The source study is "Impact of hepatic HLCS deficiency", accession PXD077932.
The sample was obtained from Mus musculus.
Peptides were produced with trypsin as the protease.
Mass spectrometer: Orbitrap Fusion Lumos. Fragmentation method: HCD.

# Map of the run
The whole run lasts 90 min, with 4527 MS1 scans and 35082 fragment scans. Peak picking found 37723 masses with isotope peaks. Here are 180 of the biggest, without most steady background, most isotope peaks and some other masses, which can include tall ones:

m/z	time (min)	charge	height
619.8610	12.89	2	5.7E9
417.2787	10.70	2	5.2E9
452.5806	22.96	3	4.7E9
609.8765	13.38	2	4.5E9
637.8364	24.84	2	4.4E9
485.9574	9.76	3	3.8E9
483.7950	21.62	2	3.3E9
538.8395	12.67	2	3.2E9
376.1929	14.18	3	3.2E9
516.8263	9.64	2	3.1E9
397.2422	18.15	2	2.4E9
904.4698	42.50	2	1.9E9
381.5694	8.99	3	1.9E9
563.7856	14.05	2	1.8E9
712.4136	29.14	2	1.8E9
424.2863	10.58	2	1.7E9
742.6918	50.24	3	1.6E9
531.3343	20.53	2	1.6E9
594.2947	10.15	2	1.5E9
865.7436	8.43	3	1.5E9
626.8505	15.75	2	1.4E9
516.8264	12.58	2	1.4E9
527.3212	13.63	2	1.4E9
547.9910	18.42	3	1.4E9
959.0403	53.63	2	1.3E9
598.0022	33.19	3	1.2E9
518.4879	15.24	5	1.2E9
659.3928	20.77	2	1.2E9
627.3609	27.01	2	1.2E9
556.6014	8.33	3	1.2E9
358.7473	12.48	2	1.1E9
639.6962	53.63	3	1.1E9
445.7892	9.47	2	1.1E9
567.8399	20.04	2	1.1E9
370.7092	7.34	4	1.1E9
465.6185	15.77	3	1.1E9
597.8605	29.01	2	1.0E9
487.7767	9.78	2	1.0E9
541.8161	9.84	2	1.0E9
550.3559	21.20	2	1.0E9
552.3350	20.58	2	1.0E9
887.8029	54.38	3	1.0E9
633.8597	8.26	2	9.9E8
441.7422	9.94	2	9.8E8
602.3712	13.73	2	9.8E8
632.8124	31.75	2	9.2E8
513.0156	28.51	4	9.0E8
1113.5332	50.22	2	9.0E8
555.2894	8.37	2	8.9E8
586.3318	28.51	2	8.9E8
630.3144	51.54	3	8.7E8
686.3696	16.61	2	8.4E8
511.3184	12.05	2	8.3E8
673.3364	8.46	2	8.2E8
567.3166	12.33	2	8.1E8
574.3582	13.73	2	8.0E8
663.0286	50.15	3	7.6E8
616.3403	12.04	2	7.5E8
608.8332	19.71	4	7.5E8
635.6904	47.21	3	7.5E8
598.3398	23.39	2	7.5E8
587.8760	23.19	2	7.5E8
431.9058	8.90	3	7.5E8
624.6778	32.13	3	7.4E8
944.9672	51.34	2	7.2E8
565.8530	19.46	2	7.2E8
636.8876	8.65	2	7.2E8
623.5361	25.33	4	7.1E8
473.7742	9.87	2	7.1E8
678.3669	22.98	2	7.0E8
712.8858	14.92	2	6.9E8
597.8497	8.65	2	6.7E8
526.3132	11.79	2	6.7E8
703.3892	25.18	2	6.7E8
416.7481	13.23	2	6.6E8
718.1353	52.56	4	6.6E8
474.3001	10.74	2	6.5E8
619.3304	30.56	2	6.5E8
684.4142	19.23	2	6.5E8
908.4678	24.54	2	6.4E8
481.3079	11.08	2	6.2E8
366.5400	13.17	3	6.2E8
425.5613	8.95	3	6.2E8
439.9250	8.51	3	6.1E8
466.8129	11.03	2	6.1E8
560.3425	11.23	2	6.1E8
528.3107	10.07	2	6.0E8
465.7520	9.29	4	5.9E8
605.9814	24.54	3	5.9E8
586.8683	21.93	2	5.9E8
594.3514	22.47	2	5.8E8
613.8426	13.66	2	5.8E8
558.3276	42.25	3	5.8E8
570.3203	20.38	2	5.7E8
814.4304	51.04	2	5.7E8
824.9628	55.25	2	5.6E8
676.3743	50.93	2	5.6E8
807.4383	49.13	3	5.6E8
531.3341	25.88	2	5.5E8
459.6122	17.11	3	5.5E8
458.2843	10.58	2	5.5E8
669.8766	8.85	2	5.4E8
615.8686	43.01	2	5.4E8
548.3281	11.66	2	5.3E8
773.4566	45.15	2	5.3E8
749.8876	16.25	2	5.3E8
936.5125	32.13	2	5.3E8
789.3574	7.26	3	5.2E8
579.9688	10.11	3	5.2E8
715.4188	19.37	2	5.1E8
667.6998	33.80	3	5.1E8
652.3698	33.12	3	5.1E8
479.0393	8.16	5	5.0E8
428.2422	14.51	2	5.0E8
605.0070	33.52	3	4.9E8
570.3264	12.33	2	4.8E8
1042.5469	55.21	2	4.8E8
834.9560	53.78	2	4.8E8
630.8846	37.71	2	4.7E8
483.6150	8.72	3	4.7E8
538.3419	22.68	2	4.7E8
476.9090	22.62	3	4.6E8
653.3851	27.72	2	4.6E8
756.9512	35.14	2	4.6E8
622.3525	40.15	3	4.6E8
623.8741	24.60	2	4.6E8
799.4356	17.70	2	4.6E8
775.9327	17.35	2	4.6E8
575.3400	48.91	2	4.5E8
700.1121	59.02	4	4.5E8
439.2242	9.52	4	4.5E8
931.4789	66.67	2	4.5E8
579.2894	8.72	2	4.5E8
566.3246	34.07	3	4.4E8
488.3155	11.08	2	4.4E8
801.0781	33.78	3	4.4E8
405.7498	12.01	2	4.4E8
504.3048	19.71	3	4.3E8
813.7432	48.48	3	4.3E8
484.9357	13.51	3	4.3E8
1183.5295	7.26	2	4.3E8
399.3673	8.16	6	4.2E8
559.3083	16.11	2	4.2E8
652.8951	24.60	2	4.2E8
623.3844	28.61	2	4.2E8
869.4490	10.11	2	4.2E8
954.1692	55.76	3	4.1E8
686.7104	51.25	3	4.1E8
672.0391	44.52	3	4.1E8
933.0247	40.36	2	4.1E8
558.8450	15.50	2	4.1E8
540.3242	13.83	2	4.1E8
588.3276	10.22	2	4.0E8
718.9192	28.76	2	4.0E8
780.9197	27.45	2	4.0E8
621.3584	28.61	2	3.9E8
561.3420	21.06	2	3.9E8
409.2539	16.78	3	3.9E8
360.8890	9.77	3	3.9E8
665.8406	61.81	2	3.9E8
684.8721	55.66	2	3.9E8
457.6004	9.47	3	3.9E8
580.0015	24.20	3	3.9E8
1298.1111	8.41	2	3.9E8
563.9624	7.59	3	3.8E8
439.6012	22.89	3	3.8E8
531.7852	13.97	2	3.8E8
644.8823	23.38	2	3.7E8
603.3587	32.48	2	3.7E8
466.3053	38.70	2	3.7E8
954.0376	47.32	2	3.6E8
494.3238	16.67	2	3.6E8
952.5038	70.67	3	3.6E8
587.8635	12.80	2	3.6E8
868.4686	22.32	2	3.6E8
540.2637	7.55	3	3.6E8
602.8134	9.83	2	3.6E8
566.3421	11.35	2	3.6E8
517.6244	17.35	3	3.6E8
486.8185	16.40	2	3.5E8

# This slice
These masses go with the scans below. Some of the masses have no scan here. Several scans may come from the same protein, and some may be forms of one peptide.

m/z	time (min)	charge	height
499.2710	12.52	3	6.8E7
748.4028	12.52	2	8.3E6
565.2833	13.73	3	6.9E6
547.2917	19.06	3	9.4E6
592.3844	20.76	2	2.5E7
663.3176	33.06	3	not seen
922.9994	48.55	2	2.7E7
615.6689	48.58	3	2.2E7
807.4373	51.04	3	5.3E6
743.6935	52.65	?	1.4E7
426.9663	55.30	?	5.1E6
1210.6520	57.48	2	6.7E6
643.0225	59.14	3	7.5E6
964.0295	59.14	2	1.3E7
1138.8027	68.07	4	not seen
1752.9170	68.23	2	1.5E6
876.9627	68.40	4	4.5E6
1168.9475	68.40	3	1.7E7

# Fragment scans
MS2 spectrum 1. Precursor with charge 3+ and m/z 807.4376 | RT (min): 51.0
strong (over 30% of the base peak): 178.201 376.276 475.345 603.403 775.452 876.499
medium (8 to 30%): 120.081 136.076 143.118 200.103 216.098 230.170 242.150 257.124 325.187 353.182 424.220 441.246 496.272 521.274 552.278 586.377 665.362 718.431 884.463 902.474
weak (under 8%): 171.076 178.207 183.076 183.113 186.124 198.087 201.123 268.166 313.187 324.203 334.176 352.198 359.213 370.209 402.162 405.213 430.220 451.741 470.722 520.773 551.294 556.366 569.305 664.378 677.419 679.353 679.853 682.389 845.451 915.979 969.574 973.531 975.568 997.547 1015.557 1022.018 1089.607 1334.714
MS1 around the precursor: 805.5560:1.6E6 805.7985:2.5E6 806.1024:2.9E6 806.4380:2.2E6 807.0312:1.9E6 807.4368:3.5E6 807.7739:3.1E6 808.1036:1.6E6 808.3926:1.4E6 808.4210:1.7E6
Ion assignments: 376.276 is y1 +K[TMT6plex], 475.345 is y2 +V, 603.403 is y3 +Q, 718.431 is y4 +D, 775.452 is y5 +G, 876.499 is y6 +T, 975.568 is y7 +V, 1089.607 is y8 +N, 1334.714 is y11 +GST, 200.103 is b2 +QA, 257.124 is b3 +G, 370.209 is b4 +I, 441.246 is b5 +A, 569.305 is b6 +Q, 682.389 is b7 +L, 845.451 is b8 +Y, 902.474 is b9 +G, 1015.557 is b10 +I, 586.377 is y3-NH3, 183.076 is b2-NH3, 352.198 is b4-H2O, 353.182 is b4-NH3, 424.220 is b5-NH3, 551.294 is b6-H2O, 552.278 is b6-NH3, 664.378 is b7-H2O, 665.362 is b7-NH3, 884.463 is b9-H2O, 997.547 is b10-H2O, 183.113 is int VT-H2O, 198.087 is int TN-H2O, 201.123 is int VT, 216.098 is int TN, 242.150 is int QL, 313.187 is int IAQ, 334.176 is int LYG, 402.162 is int TGDQ, 405.213 is int QLY, 136.076 is immonium Y, 230.170 is tag ion
Candidate sequences:
- QAGIAQLYGIAGSTNVTGDQVK[TMT6plex] (0.99)
Source protein: Fructose-1,6-bisphosphatase 1 (Fbp1, Q9QXD6)

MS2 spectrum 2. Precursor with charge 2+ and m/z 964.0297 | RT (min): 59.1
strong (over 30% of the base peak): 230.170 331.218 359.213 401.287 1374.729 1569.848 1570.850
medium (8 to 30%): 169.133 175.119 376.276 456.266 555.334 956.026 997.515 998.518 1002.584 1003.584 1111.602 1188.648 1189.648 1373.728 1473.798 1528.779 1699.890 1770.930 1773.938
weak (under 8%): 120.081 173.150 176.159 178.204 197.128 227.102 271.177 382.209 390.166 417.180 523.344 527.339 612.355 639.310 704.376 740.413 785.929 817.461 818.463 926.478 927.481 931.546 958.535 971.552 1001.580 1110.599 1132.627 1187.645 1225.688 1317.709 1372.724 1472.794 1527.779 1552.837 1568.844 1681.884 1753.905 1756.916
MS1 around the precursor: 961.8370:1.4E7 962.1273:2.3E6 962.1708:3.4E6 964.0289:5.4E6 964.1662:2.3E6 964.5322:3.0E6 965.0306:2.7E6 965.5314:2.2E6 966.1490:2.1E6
Ion assignments: 175.119 is y1 +R, 401.287 is y3 +LL, 704.376 is y6 +GMD, 817.461 is y7 +L, 1001.580 is y9 +AL, 1187.645 is y11 +GE, 1372.724 is y13 +GQ, 1568.844 is y15 +PV, 359.213 is b1 +[TMT6plex]-E, 456.266 is b2 +P, 555.334 is b3 +V, 612.355 is b4 +G, 740.413 is b5 +Q, 926.478 is b7 +GE, 997.515 is b8 +A, 1110.599 is b9 +L, 271.177 is y2-NH3, 331.218 is a1, 527.339 is a3, 382.209 is int PVGQ, 417.180 is int LGMD, 230.170 is tag ion, 1111.602 is b9 isotope
Candidate sequences:
- [TMT6plex]-EPVGQGEALLGMDLLR (0.99)
Source protein: Secernin-2 (Scrn2, Q8VCA8)

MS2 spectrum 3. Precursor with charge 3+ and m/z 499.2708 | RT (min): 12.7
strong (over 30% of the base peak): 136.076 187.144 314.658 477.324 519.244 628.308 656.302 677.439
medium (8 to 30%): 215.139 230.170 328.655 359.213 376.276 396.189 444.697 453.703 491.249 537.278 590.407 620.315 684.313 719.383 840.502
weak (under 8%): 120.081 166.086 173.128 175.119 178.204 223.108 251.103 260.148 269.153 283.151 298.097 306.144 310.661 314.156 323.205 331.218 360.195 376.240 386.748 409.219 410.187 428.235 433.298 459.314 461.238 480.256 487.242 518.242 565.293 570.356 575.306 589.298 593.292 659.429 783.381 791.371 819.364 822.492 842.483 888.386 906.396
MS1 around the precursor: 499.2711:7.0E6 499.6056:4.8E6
Ion assignments: 376.276 is y1 +K[TMT6plex], 477.324 is y2 +T, 590.407 is y3 +I, 677.439 is y4 +S, 840.502 is y5 +Y, 359.213 is b1 +[TMT6plex]-E, 519.244 is b2 +C[Carbamidomethyl], 656.302 is b3 +H, 328.655 is b3^2, 819.364 is b4 +Y, 410.187 is b4^2, 906.396 is b5 +S, 453.703 is b5^2, 459.314 is y2-H2O, 659.429 is y4-H2O, 822.492 is y5-H2O, 888.386 is b5-H2O, 444.697 is b5-H2O^2, 331.218 is a1, 491.249 is a2, 628.308 is a3, 791.371 is a4, 187.144 is int IT-CO, 215.139 is int IT, 223.108 is int YS-CO, 251.103 is int YS, 298.097 is int C[Carbamidomethyl]H, 136.076 is immonium Y, 230.170 is tag ion
Candidate sequences:
- [TMT6plex]-EC[Carbamidomethyl]HYSITK[TMT6plex] (0.99)
Source protein: Cysteine sulfinic acid decarboxylase (Csad, Q9DBE0)

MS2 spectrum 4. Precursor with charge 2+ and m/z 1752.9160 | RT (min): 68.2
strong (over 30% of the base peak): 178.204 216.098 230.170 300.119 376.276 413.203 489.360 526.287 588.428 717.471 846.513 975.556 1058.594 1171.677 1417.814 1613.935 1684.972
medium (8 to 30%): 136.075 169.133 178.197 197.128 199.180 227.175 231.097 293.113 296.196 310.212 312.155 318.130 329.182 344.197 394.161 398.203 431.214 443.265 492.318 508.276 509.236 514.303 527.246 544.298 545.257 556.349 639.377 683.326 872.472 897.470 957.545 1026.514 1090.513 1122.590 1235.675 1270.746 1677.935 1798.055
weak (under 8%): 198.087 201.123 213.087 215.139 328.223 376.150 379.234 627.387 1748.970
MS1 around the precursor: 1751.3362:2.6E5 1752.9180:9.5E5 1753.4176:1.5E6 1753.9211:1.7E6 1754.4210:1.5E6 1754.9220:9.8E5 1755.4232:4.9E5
Ion assignments: 376.276 is y1 +K[TMT6plex], 489.360 is y2 +L, 588.428 is y3 +V, 717.471 is y4 +E, 846.513 is y5 +E, 975.556 is y6 +E, 1122.590 is y7 +M[Oxidation], 1235.675 is y8 +L, 1677.935 is y12, 1748.970 is y13 +A, 227.175 is b2 +II, 328.223 is b3 +T, 544.298 is b5 +ES, 872.472 is b8 +LNT, 957.545 is y6-H2O, 1058.594 is y7-CH4SO, 1171.677 is y8-CH4SO, 1270.746 is y9-CH4SO, 1417.814 is y10-CH4SO, 1613.935 is y12-CH4SO, 1684.972 is y13-CH4SO, 1798.055 is y14-CH4SO, 310.212 is b3-H2O, 526.287 is b5-H2O, 639.377 is b6-H2O, 199.180 is a2, 300.119 is int TES-H2O, 318.130 is int TES, 329.182 is int LNT, 344.197 is int PVF, 376.150 is int TYE-H2O, 394.161 is int TYE, 431.214 is int ITES, 443.265 is int PVFV, 556.349 is int PVFVL, 136.075 is immonium Y, 230.170 is tag ion
Candidate sequences:
- IITESLNTSQYTYEIAPVFVLM[Oxidation]EEEVLK[TMT6plex] (0.99)
Source protein: Cysteine sulfinic acid decarboxylase (Csad, Q9DBE0)

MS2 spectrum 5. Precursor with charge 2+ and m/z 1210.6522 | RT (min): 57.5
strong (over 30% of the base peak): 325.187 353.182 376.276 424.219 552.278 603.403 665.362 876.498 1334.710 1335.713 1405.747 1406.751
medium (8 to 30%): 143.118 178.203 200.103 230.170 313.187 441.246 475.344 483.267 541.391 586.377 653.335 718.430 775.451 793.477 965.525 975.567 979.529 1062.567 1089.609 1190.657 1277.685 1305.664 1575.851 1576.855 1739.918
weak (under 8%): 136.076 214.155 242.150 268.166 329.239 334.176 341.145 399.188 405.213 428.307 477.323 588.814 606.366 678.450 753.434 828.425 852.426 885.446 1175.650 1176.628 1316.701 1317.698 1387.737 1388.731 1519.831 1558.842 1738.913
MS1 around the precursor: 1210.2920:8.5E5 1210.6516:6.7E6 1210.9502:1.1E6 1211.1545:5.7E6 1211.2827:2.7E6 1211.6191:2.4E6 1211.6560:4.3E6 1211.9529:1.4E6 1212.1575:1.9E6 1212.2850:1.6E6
The same neutral mass as scan 1, at another charge, but 6 min later. Recurring here: that scan's y2, y3, y4, y5, y6, y7, y8 and y11.
Ion assignments: 376.276 is y1 +K[TMT6plex], 475.344 is y2 +V, 603.403 is y3 +Q, 718.430 is y4 +D, 775.451 is y5 +G, 876.498 is y6 +T, 975.567 is y7 +V, 1089.609 is y8 +N, 1190.657 is y9 +T, 1277.685 is y10 +S, 1334.710 is y11 +G, 1405.747 is y12 +A, 1575.851 is y14 +GI, 1738.913 is y15 +Y, 200.103 is b2 +QA, 441.246 is b5 +GIA, 586.377 is y3-NH3, 1316.701 is y11-H2O, 1387.737 is y12-H2O, 1388.731 is y12-NH3, 353.182 is b4-NH3, 424.219 is b5-NH3, 552.278 is b6-NH3, 665.362 is b7-NH3, 828.425 is b8-NH3, 885.446 is b9-NH3, 214.155 is int QL-CO, 242.150 is int QL, 313.187 is int IAQ, 334.176 is int LYG, 405.213 is int QLY, 136.076 is immonium Y, 230.170 is tag ion, 1317.698 is y11-H2O isotope, 1335.713 is y11 isotope, 1406.751 is y12 isotope, 1576.855 is y14 isotope, 1739.918 is y15 isotope
Candidate sequences:
- QAGIAQLYGIAGSTNVTGDQVK[TMT6plex] (0.98)
Source protein: Fructose-1,6-bisphosphatase 1 (Fbp1, Q9QXD6)

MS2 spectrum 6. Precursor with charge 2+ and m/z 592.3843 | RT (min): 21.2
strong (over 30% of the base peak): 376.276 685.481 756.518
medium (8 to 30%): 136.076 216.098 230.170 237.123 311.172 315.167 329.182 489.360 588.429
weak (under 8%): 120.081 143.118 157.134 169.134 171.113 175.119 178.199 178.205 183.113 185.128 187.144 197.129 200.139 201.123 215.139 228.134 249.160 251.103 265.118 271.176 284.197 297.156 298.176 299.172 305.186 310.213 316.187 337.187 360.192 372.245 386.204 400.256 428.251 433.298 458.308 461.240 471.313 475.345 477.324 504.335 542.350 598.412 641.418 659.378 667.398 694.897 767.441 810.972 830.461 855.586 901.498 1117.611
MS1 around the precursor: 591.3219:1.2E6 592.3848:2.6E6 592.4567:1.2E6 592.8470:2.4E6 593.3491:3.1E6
Ion assignments: 376.276 is y1 +K[TMT6plex], 489.360 is y2 +L, 588.429 is y3 +V, 685.481 is y4 +P, 756.518 is y5 +A, 855.586 is y6 +V, 201.123 is b2 +LS, 329.182 is b3 +Q, 428.251 is b4 +V, 183.113 is b2-H2O, 311.172 is b3-H2O, 400.256 is a4, 143.118 is int VA-CO, 169.134 is int PV-CO, 171.113 is int VA, 197.129 is int PV, 200.139 is int QV-CO, 216.098 is int SQ, 228.134 is int QV, 297.156 is int SQV-H2O, 299.172 is int QVA, 310.213 is int PVL, 315.167 is int SQV, 386.204 is int SQVA, 230.170 is tag ion
Candidate sequences:
- LSQVAPVLK[TMT6plex] (0.99)
Source protein: Cysteine sulfinic acid decarboxylase (Csad, Q9DBE0)

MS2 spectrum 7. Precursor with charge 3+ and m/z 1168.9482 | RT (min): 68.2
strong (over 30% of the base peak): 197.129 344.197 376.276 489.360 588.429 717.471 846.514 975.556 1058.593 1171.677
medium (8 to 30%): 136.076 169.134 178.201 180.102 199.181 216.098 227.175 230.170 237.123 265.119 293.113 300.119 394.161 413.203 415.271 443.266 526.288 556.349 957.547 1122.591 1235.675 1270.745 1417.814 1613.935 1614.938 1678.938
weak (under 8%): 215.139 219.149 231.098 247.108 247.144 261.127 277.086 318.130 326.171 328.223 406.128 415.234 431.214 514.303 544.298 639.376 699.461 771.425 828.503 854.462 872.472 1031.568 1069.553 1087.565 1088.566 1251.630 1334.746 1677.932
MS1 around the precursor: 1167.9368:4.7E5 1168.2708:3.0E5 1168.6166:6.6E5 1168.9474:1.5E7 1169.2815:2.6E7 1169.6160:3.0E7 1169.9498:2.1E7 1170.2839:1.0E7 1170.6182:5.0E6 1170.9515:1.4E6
Same neutral mass as scan 4, at another charge and at about the same time. The peaks in common include scan 4's y2, y3, y4, y5, y6, y7, y8 and y12.
Ion assignments: 376.276 is y1 +K[TMT6plex], 489.360 is y2 +L, 588.429 is y3 +V, 717.471 is y4 +E, 846.514 is y5 +E, 975.556 is y6 +E, 1122.591 is y7 +M[Oxidation], 1235.675 is y8 +L, 1334.746 is y9 +V, 1677.932 is y12 +PVF, 227.175 is b2 +II, 328.223 is b3 +T, 544.298 is b5 +ES, 771.425 is b7 +LN, 872.472 is b8 +T, 1087.565 is b10 +SQ, 699.461 is y4-H2O, 828.503 is y5-H2O, 957.547 is y6-H2O, 1058.593 is y7-CH4SO, 1171.677 is y8-CH4SO, 1270.745 is y9-CH4SO, 1417.814 is y10-CH4SO, 1613.935 is y12-CH4SO, 526.288 is b5-H2O, 639.376 is b6-H2O, 854.462 is b8-H2O, 1069.553 is b10-H2O, 199.181 is a2, 169.134 is int PV-CO, 197.129 is int PV, 215.139 is int IT, 216.098 is int NT, 219.149 is int VF-CO, 231.098 is int TE, 237.123 is int YT-CO, 247.108 is int YT-H2O, 247.144 is int VF, 261.127 is int LM[Oxidation], 265.119 is int YT, 277.086 is int M[Oxidation]E, 293.113 is int YE, 300.119 is int TES-H2O, 318.130 is int TES, 344.197 is int PVF, 394.161 is int TYE, 406.128 is int M[Oxidation]EE, 415.234 is int APVF, 431.214 is int ITES, 443.266 is int PVFV, 556.349 is int PVFVL, 136.076 is immonium Y, 230.170 is tag ion, 1088.566 is b10 isotope, 1614.938 is y12-CH4SO isotope, 1678.938 is y12 isotope
Candidate sequences:
- IITESLNTSQYTYEIAPVFVLM[Oxidation]EEEVLK[TMT6plex] (0.99)
Source protein: Cysteine sulfinic acid decarboxylase (Csad, Q9DBE0)

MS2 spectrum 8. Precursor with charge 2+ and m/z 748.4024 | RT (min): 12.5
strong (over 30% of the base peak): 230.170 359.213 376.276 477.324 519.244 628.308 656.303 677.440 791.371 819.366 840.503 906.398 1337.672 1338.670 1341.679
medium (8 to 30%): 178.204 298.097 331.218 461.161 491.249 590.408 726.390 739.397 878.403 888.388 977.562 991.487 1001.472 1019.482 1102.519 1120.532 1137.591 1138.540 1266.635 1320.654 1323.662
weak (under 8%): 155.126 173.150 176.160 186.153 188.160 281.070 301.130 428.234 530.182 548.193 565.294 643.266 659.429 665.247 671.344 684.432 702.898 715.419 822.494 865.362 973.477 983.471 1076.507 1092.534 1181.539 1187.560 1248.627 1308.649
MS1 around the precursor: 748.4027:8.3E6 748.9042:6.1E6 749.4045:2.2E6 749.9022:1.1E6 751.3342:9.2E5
The same neutral mass as scan 3, in a different charge state and at about the same time. Recurring here: that scan's b3, b4, b5, y1, y2, y3, y4 and y5.
Ion assignments: 376.276 is y1 +K[TMT6plex], 477.324 is y2 +T, 590.408 is y3 +I, 677.440 is y4 +S, 840.503 is y5 +Y, 977.562 is y6 +H, 1137.591 is y7 +C[Carbamidomethyl], 359.213 is b1 +[TMT6plex]-E, 519.244 is b2 +C[Carbamidomethyl], 656.303 is b3 +H, 819.366 is b4 +Y, 906.398 is b5 +S, 1019.482 is b6 +I, 1120.532 is b7 +T, 659.429 is y4-H2O, 822.494 is y5-H2O, 888.388 is b5-H2O, 1001.472 is b6-H2O, 1102.519 is b7-H2O, 331.218 is a1, 491.249 is a2, 628.308 is a3, 791.371 is a4, 878.403 is a5, 991.487 is a6, 1092.534 is a7, 739.397 is parent-H2O^2, 298.097 is int C[Carbamidomethyl]H, 301.130 is int HY, 461.161 is int C[Carbamidomethyl]HY, 548.193 is int C[Carbamidomethyl]HYS, 230.170 is tag ion
Candidate sequences:
- [TMT6plex]-EC[Carbamidomethyl]HYSITK[TMT6plex] (0.99)
Source protein: Cysteine sulfinic acid decarboxylase (Csad, Q9DBE0)

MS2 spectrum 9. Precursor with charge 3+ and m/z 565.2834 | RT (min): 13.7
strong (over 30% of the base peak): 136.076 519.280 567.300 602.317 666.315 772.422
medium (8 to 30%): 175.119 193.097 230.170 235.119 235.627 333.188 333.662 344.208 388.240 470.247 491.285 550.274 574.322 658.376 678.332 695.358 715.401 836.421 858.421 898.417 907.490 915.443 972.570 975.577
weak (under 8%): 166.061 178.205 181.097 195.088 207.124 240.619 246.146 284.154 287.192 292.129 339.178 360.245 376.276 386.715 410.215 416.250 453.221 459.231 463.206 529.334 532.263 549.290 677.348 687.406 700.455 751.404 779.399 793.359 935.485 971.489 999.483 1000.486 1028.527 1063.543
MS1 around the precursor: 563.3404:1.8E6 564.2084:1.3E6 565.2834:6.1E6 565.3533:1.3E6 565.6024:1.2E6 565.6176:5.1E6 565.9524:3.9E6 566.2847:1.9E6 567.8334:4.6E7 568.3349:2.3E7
Ion assignments: 175.119 is y1 +R, 333.188 is y3 +GT, 470.247 is y4 +H, 235.627 is y4^2, 567.300 is y5 +P, 284.154 is y5^2, 695.358 is y6 +Q, 858.421 is y7 +Y, 915.443 is y8 +G, 1028.527 is y9 +I, 287.192 is b1 +[TMT6plex]-G, 388.240 is b2 +T, 519.280 is b3 +M, 666.315 is b4 +M[Oxidation], 779.399 is b5 +I, 836.421 is b6 +G, 999.483 is b7 +Y, 453.221 is y4-NH3, 549.290 is y5-H2O, 550.274 is y5-NH3, 677.348 is y6-H2O, 678.332 is y6-NH3, 339.178 is y6-H2O^2, 898.417 is y8-NH3, 602.317 is b4-CH4SO, 715.401 is b5-CH4SO, 772.422 is b6-CH4SO, 935.485 is b7-CH4SO, 1063.543 is b8-CH4SO, 360.245 is a2, 491.285 is a3, 751.404 is a5, 971.489 is a7, 195.088 is int HG, 207.124 is int PH-CO, 235.119 is int PH, 292.129 is int YQ, 136.076 is immonium Y, 230.170 is tag ion, 1000.486 is b7 isotope
Candidate sequences:
- [TMT6plex]-GTMM[Oxidation]IGYQPHGTR (0.99)
Source protein: Cysteine sulfinic acid decarboxylase (Csad, Q9DBE0)

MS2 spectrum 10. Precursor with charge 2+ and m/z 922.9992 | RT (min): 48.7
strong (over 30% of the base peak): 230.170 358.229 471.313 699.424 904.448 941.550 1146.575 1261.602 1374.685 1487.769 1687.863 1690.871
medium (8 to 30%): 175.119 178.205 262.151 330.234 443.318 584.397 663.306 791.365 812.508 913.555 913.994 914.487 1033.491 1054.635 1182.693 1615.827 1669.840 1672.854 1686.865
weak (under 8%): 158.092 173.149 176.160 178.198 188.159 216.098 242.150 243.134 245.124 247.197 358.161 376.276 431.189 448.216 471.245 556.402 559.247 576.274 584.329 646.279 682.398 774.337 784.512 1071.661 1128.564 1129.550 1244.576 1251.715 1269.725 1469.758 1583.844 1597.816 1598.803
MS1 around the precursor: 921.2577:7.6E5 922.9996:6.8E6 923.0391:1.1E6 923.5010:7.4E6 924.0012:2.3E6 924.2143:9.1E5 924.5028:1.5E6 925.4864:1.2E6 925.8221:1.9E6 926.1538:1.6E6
Ion assignments: 175.119 is y1 +R, 262.151 is y2 +S, 448.216 is y4 +GE, 576.274 is y5 +Q, 663.306 is y6 +S, 791.365 is y7 +Q, 904.448 is y8 +L, 1033.491 is y9 +E, 1146.575 is y10 +L, 1261.602 is y11 +D, 1374.685 is y12 +L, 1487.769 is y13 +L, 358.229 is b1 +[TMT6plex]-Q, 471.313 is b2 +L, 584.397 is b3 +L, 699.424 is b4 +D, 812.508 is b5 +L, 941.550 is b6 +E, 1054.635 is b7 +L, 1182.693 is b8 +Q, 1269.725 is b9 +S, 1583.844 is b12 +QGE, 158.092 is y1-NH3, 245.124 is y2-NH3, 431.189 is y4-NH3, 559.247 is y5-NH3, 646.279 is y6-NH3, 774.337 is y7-NH3, 1128.564 is y10-H2O, 1129.550 is y10-NH3, 1244.576 is y11-NH3, 1469.758 is y13-H2O, 682.398 is b4-NH3, 1251.715 is b9-H2O, 330.234 is a1, 443.318 is a2, 556.402 is a3, 784.512 is a5, 913.555 is a6, 913.994 is parent-H2O^2, 914.487 is parent-NH3^2, 216.098 is int QS, 242.150 is int LQ, 243.134 is int LE, 358.161 is int DLE, 471.245 is int LDLE, 230.170 is tag ion
Candidate sequences:
- [TMT6plex]-QLLDLELQSQGESR (0.99)
Source protein: Cysteine sulfinic acid decarboxylase (Csad, Q9DBE0)

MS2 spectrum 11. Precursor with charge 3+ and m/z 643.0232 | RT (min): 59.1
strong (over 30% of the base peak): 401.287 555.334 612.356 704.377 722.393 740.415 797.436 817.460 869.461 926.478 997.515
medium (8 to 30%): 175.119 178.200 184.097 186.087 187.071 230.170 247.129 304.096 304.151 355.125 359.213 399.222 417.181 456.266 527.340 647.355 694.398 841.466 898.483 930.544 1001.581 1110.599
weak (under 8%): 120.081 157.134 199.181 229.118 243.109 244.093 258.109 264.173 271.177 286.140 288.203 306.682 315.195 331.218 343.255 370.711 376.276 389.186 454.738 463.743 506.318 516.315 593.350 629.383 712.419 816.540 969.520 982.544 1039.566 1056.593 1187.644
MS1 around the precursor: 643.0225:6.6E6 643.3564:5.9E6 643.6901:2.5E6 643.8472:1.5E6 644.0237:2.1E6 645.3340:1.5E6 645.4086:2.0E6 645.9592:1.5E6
The same neutral mass as scan 2, at another charge and at about the same time. Shared peaks include that scan's b8, b9, y1, y3, y6, y7, y9 and y11.
Ion assignments: 175.119 is y1 +R, 288.203 is y2 +L, 401.287 is y3 +L, 516.315 is y4 +D, 647.355 is y5 +M, 704.377 is y6 +G, 817.460 is y7 +L, 930.544 is y8 +L, 1001.581 is y9 +A, 1187.644 is y11 +GE, 359.213 is b1 +[TMT6plex]-E, 456.266 is b2 +P, 555.334 is b3 +V, 612.356 is b4 +G, 740.415 is b5 +Q, 797.436 is b6 +G, 926.478 is b7 +E, 997.515 is b8 +A, 1110.599 is b9 +L, 271.177 is y2-NH3, 331.218 is a1, 527.340 is a3, 712.419 is a5, 898.483 is a7, 969.520 is a8, 186.087 is int GQ, 187.071 is int GE, 229.118 is int DL, 243.109 is int GQG, 258.109 is int GEA, 304.096 is int GMD, 417.181 is int LGMD, 230.170 is tag ion
Candidate sequences:
- [TMT6plex]-EPVGQGEALLGMDLLR (0.99)
Source protein: Secernin-2 (Scrn2, Q8VCA8)

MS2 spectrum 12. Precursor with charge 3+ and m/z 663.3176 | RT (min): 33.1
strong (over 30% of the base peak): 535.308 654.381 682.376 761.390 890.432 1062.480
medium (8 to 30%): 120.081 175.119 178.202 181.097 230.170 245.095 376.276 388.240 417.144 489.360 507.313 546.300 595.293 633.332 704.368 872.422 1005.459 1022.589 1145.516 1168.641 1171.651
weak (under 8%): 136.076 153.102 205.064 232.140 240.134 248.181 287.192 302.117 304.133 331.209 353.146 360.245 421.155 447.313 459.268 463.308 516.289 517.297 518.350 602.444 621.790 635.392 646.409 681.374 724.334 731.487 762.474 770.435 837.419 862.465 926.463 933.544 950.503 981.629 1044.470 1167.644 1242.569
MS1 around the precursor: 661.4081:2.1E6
Ion assignments: 175.119 is y1 +R, 232.140 is y2 +G, 331.209 is y3 +V, 459.268 is y4 +Q, 546.300 is y5 +S, 633.332 is y6 +S, 704.368 is y7 +A, 761.390 is y8 +G, 890.432 is y9 +E, 1005.459 is y10 +D, 1062.480 is y11 +G, 287.192 is b1 +[TMT6plex]-G, 388.240 is b2 +T, 535.308 is b3 +F, 682.376 is b4 +F, 926.463 is b6 +PM[Oxidation], 872.422 is y9-H2O, 1044.470 is y11-H2O, 1145.516 is y12-CH4SO, 1242.569 is y13-CH4SO, 517.297 is b3-H2O, 862.465 is b6-CH4SO, 360.245 is a2, 507.313 is a3, 654.381 is a4, 205.064 is int M[Oxidation]G, 245.095 is int PM[Oxidation], 302.117 is int PM[Oxidation]G, 417.144 is int PM[Oxidation]GD, 120.081 is immonium F, 230.170 is tag ion
Candidate sequences:
- [TMT6plex]-GTFFPM[Oxidation]GDEGASSQVGR (0.99)
Source protein: Protein deacetylase HDAC6 (Hdac6, Q9Z2V5)
Likely also present: [TMT6plex]-YSDELLK[TMT6plex] (2+), giving 376.276 is y1, 489.360 is y2, 595.293 is b3, 602.444 is y3, 724.334 is b4, 731.487 is y4, 837.419 is b5, 933.544 is y6, 950.503 is b6

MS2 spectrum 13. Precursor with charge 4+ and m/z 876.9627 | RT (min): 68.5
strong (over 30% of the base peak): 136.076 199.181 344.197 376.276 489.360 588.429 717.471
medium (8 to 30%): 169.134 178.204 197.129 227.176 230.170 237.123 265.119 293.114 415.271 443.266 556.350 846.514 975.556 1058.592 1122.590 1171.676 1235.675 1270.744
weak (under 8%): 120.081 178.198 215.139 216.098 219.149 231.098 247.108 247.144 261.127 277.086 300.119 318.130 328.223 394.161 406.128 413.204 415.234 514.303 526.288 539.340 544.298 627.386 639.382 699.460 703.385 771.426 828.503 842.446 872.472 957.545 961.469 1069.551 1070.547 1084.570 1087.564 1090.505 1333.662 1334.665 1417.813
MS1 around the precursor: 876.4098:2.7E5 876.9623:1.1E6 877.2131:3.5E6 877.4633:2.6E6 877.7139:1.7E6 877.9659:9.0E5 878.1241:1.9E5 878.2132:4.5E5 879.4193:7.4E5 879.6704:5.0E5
The same neutral mass as scan 7, in a different charge state and at about the same time. The peaks in common include that scan's y1, y2, y3, y4, y5, y6, y7 and y8.
Ion assignments: 376.276 is y1 +K[TMT6plex], 489.360 is y2 +L, 588.429 is y3 +V, 717.471 is y4 +E, 846.514 is y5 +E, 975.556 is y6 +E, 1122.590 is y7 +M[Oxidation], 1235.675 is y8 +L, 227.176 is b2 +II, 328.223 is b3 +T, 544.298 is b5 +ES, 771.426 is b7 +LN, 872.472 is b8 +T, 1087.564 is b10 +SQ, 699.460 is y4-H2O, 828.503 is y5-H2O, 957.545 is y6-H2O, 1058.592 is y7-CH4SO, 1171.676 is y8-CH4SO, 1270.744 is y9-CH4SO, 1417.813 is y10-CH4SO, 526.288 is b5-H2O, 1069.551 is b10-H2O, 1070.547 is b10-NH3, 1333.662 is b12-H2O, 199.181 is a2, 169.134 is int PV-CO, 197.129 is int PV, 215.139 is int IT, 216.098 is int NT, 219.149 is int VF-CO, 231.098 is int TE, 237.123 is int YT-CO, 247.108 is int YT-H2O, 247.144 is int VF, 261.127 is int LM[Oxidation], 265.119 is int YT, 277.086 is int M[Oxidation]E, 293.114 is int YE, 300.119 is int TES-H2O, 318.130 is int TES, 344.197 is int PVF, 394.161 is int TYE, 406.128 is int M[Oxidation]EE, 415.234 is int APVF, 443.266 is int PVFV, 556.350 is int PVFVL, 703.385 is int PVFVLM[Oxidation], 120.081 is immonium F, 136.076 is immonium Y, 230.170 is tag ion, 1334.665 is b12-H2O isotope
Candidate sequences:
- IITESLNTSQYTYEIAPVFVLM[Oxidation]EEEVLK[TMT6plex] (0.99)
Source protein: Cysteine sulfinic acid decarboxylase (Csad, Q9DBE0)

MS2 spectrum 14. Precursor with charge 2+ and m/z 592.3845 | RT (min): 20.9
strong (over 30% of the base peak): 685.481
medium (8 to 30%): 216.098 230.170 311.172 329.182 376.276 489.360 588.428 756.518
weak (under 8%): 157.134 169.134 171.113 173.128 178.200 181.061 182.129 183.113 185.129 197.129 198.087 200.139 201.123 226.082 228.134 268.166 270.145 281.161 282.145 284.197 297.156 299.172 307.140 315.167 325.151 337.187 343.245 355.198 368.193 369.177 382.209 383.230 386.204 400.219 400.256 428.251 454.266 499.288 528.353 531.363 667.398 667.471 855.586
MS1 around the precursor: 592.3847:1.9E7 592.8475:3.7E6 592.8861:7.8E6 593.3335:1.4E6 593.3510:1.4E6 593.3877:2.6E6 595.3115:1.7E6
The same precursor as scan 6 and at about the same time. The peaks in common include that scan's b3, b4, y1, y2, y3, y4, y5 and y6.
Ion assignments: 376.276 is y1 +K[TMT6plex], 489.360 is y2 +L, 588.428 is y3 +V, 685.481 is y4 +P, 343.245 is y4^2, 756.518 is y5 +A, 855.586 is y6 +V, 201.123 is b2 +LS, 329.182 is b3 +Q, 428.251 is b4 +V, 499.288 is b5 +A, 667.471 is y4-H2O, 183.113 is b2-H2O, 311.172 is b3-H2O, 173.128 is a2, 400.256 is a4, 169.134 is int PV-CO, 171.113 is int VA, 197.129 is int PV, 198.087 is int SQ-H2O, 200.139 is int QV-CO, 216.098 is int SQ, 228.134 is int QV, 268.166 is int VAP, 297.156 is int SQV-H2O, 299.172 is int QVA, 315.167 is int SQV, 386.204 is int SQVA, 230.170 is tag ion
Candidate sequences:
- LSQVAPVLK[TMT6plex] (0.99)
Source protein: Cysteine sulfinic acid decarboxylase (Csad, Q9DBE0)

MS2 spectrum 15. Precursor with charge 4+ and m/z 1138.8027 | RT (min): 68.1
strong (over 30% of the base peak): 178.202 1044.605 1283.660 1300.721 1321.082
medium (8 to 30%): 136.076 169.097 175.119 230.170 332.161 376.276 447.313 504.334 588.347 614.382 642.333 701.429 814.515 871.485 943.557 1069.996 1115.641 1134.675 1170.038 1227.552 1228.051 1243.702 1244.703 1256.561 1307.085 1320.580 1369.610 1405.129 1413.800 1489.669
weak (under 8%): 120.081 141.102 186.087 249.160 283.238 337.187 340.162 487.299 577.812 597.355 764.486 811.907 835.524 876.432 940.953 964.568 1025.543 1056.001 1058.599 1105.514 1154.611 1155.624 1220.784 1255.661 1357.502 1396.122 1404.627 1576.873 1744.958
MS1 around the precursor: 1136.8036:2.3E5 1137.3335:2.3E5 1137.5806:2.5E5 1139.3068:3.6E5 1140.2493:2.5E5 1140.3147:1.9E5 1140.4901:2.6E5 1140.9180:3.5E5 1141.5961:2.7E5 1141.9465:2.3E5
Ion assignments: 175.119 is y1 +R, 487.299 is y4 +QAL, 588.347 is y5 +T, 701.429 is y6 +I, 814.515 is y7 +L, 943.557 is y8 +E, 1044.605 is y9 +T, 1115.641 is y10 +A, 1243.702 is y11 +Q, 1300.721 is y12 +G, 1413.800 is y13 +L, 1576.873 is y14 +Y, 1744.958 is y16 +PA, 614.382 is b3 +[TMT6plex]-RLD, 871.485 is b5 +QE, 1154.611 is b7 +PW, 577.812 is b7^2, 1283.660 is b8 +E, 642.333 is b8^2, 811.907 is b12^2, 876.432 is b13^2 +E, 940.953 is b14^2 +E, 1069.996 is b16^2 +EE, 1105.514 is b17^2 +A, 1170.038 is b18^2 +E, 1227.552 is b19^2 +D, 1320.580 is b21^2 +GE, 1404.627 is b23^2 +PA, 597.355 is b3-NH3, 1396.122 is b23-NH3^2, 1255.661 is a8, 141.102 is int PA-CO, 169.097 is int PA, 186.087 is int GQ, 332.161 is int PAY, 337.187 is int PAPA, 340.162 is int PGGQ, 136.076 is immonium Y, 230.170 is tag ion, 1155.624 is b7 isotope, 1228.051 is b19^2 isotope, 1244.703 is y11 isotope, 1321.082 is b21^2 isotope, 1405.129 is b23^2 isotope
Candidate sequences:
- [TMT6plex]-RLDQEPWEPGGQEEEEAEDGEPAPAYLGQATELITQALR (0.99)
Source protein: Sorting nexin-15 (Snx15, Q91WE1)

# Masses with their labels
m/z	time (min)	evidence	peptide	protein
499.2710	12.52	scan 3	[TMT6plex]-EC[Carbamidomethyl]HYSITK[TMT6plex]	Csad
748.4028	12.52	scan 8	[TMT6plex]-EC[Carbamidomethyl]HYSITK[TMT6plex]	Csad
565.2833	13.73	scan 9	[TMT6plex]-GTMM[Oxidation]IGYQPHGTR	Csad
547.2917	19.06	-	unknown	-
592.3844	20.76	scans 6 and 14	LSQVAPVLK[TMT6plex]	Csad
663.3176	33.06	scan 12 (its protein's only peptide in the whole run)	[TMT6plex]-GTFFPM[Oxidation]GDEGASSQVGR	Hdac6 (rests on one peptide)
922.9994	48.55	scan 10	[TMT6plex]-QLLDLELQSQGESR	Csad
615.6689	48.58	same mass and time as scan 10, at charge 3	[TMT6plex]-QLLDLELQSQGESR	Csad
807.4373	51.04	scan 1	QAGIAQLYGIAGSTNVTGDQVK[TMT6plex]	Fbp1
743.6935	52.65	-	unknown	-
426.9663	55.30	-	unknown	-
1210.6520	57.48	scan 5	QAGIAQLYGIAGSTNVTGDQVK[TMT6plex]	Fbp1
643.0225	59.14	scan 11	[TMT6plex]-EPVGQGEALLGMDLLR	Scrn2
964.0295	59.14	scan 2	[TMT6plex]-EPVGQGEALLGMDLLR	Scrn2
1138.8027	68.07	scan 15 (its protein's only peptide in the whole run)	[TMT6plex]-RLDQEPWEPGGQEEEEAEDGEPAPAYLGQATELITQALR	Snx15 (rests on one peptide)
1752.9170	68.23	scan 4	IITESLNTSQYTYEIAPVFVLM[Oxidation]EEEVLK[TMT6plex]	Csad
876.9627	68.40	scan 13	IITESLNTSQYTYEIAPVFVLM[Oxidation]EEEVLK[TMT6plex]	Csad
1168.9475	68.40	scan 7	IITESLNTSQYTYEIAPVFVLM[Oxidation]EEEVLK[TMT6plex]	Csad

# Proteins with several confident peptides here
- Scans 3, 4, 6, 7, 8, 9, 10, 13 and 14: 5 peptides of Cysteine sulfinic acid decarboxylase (Csad, Q9DBE0). These scans cover residues 54-67, 106-133, 189-196, 434-442 and 449-461 of its 493 residues.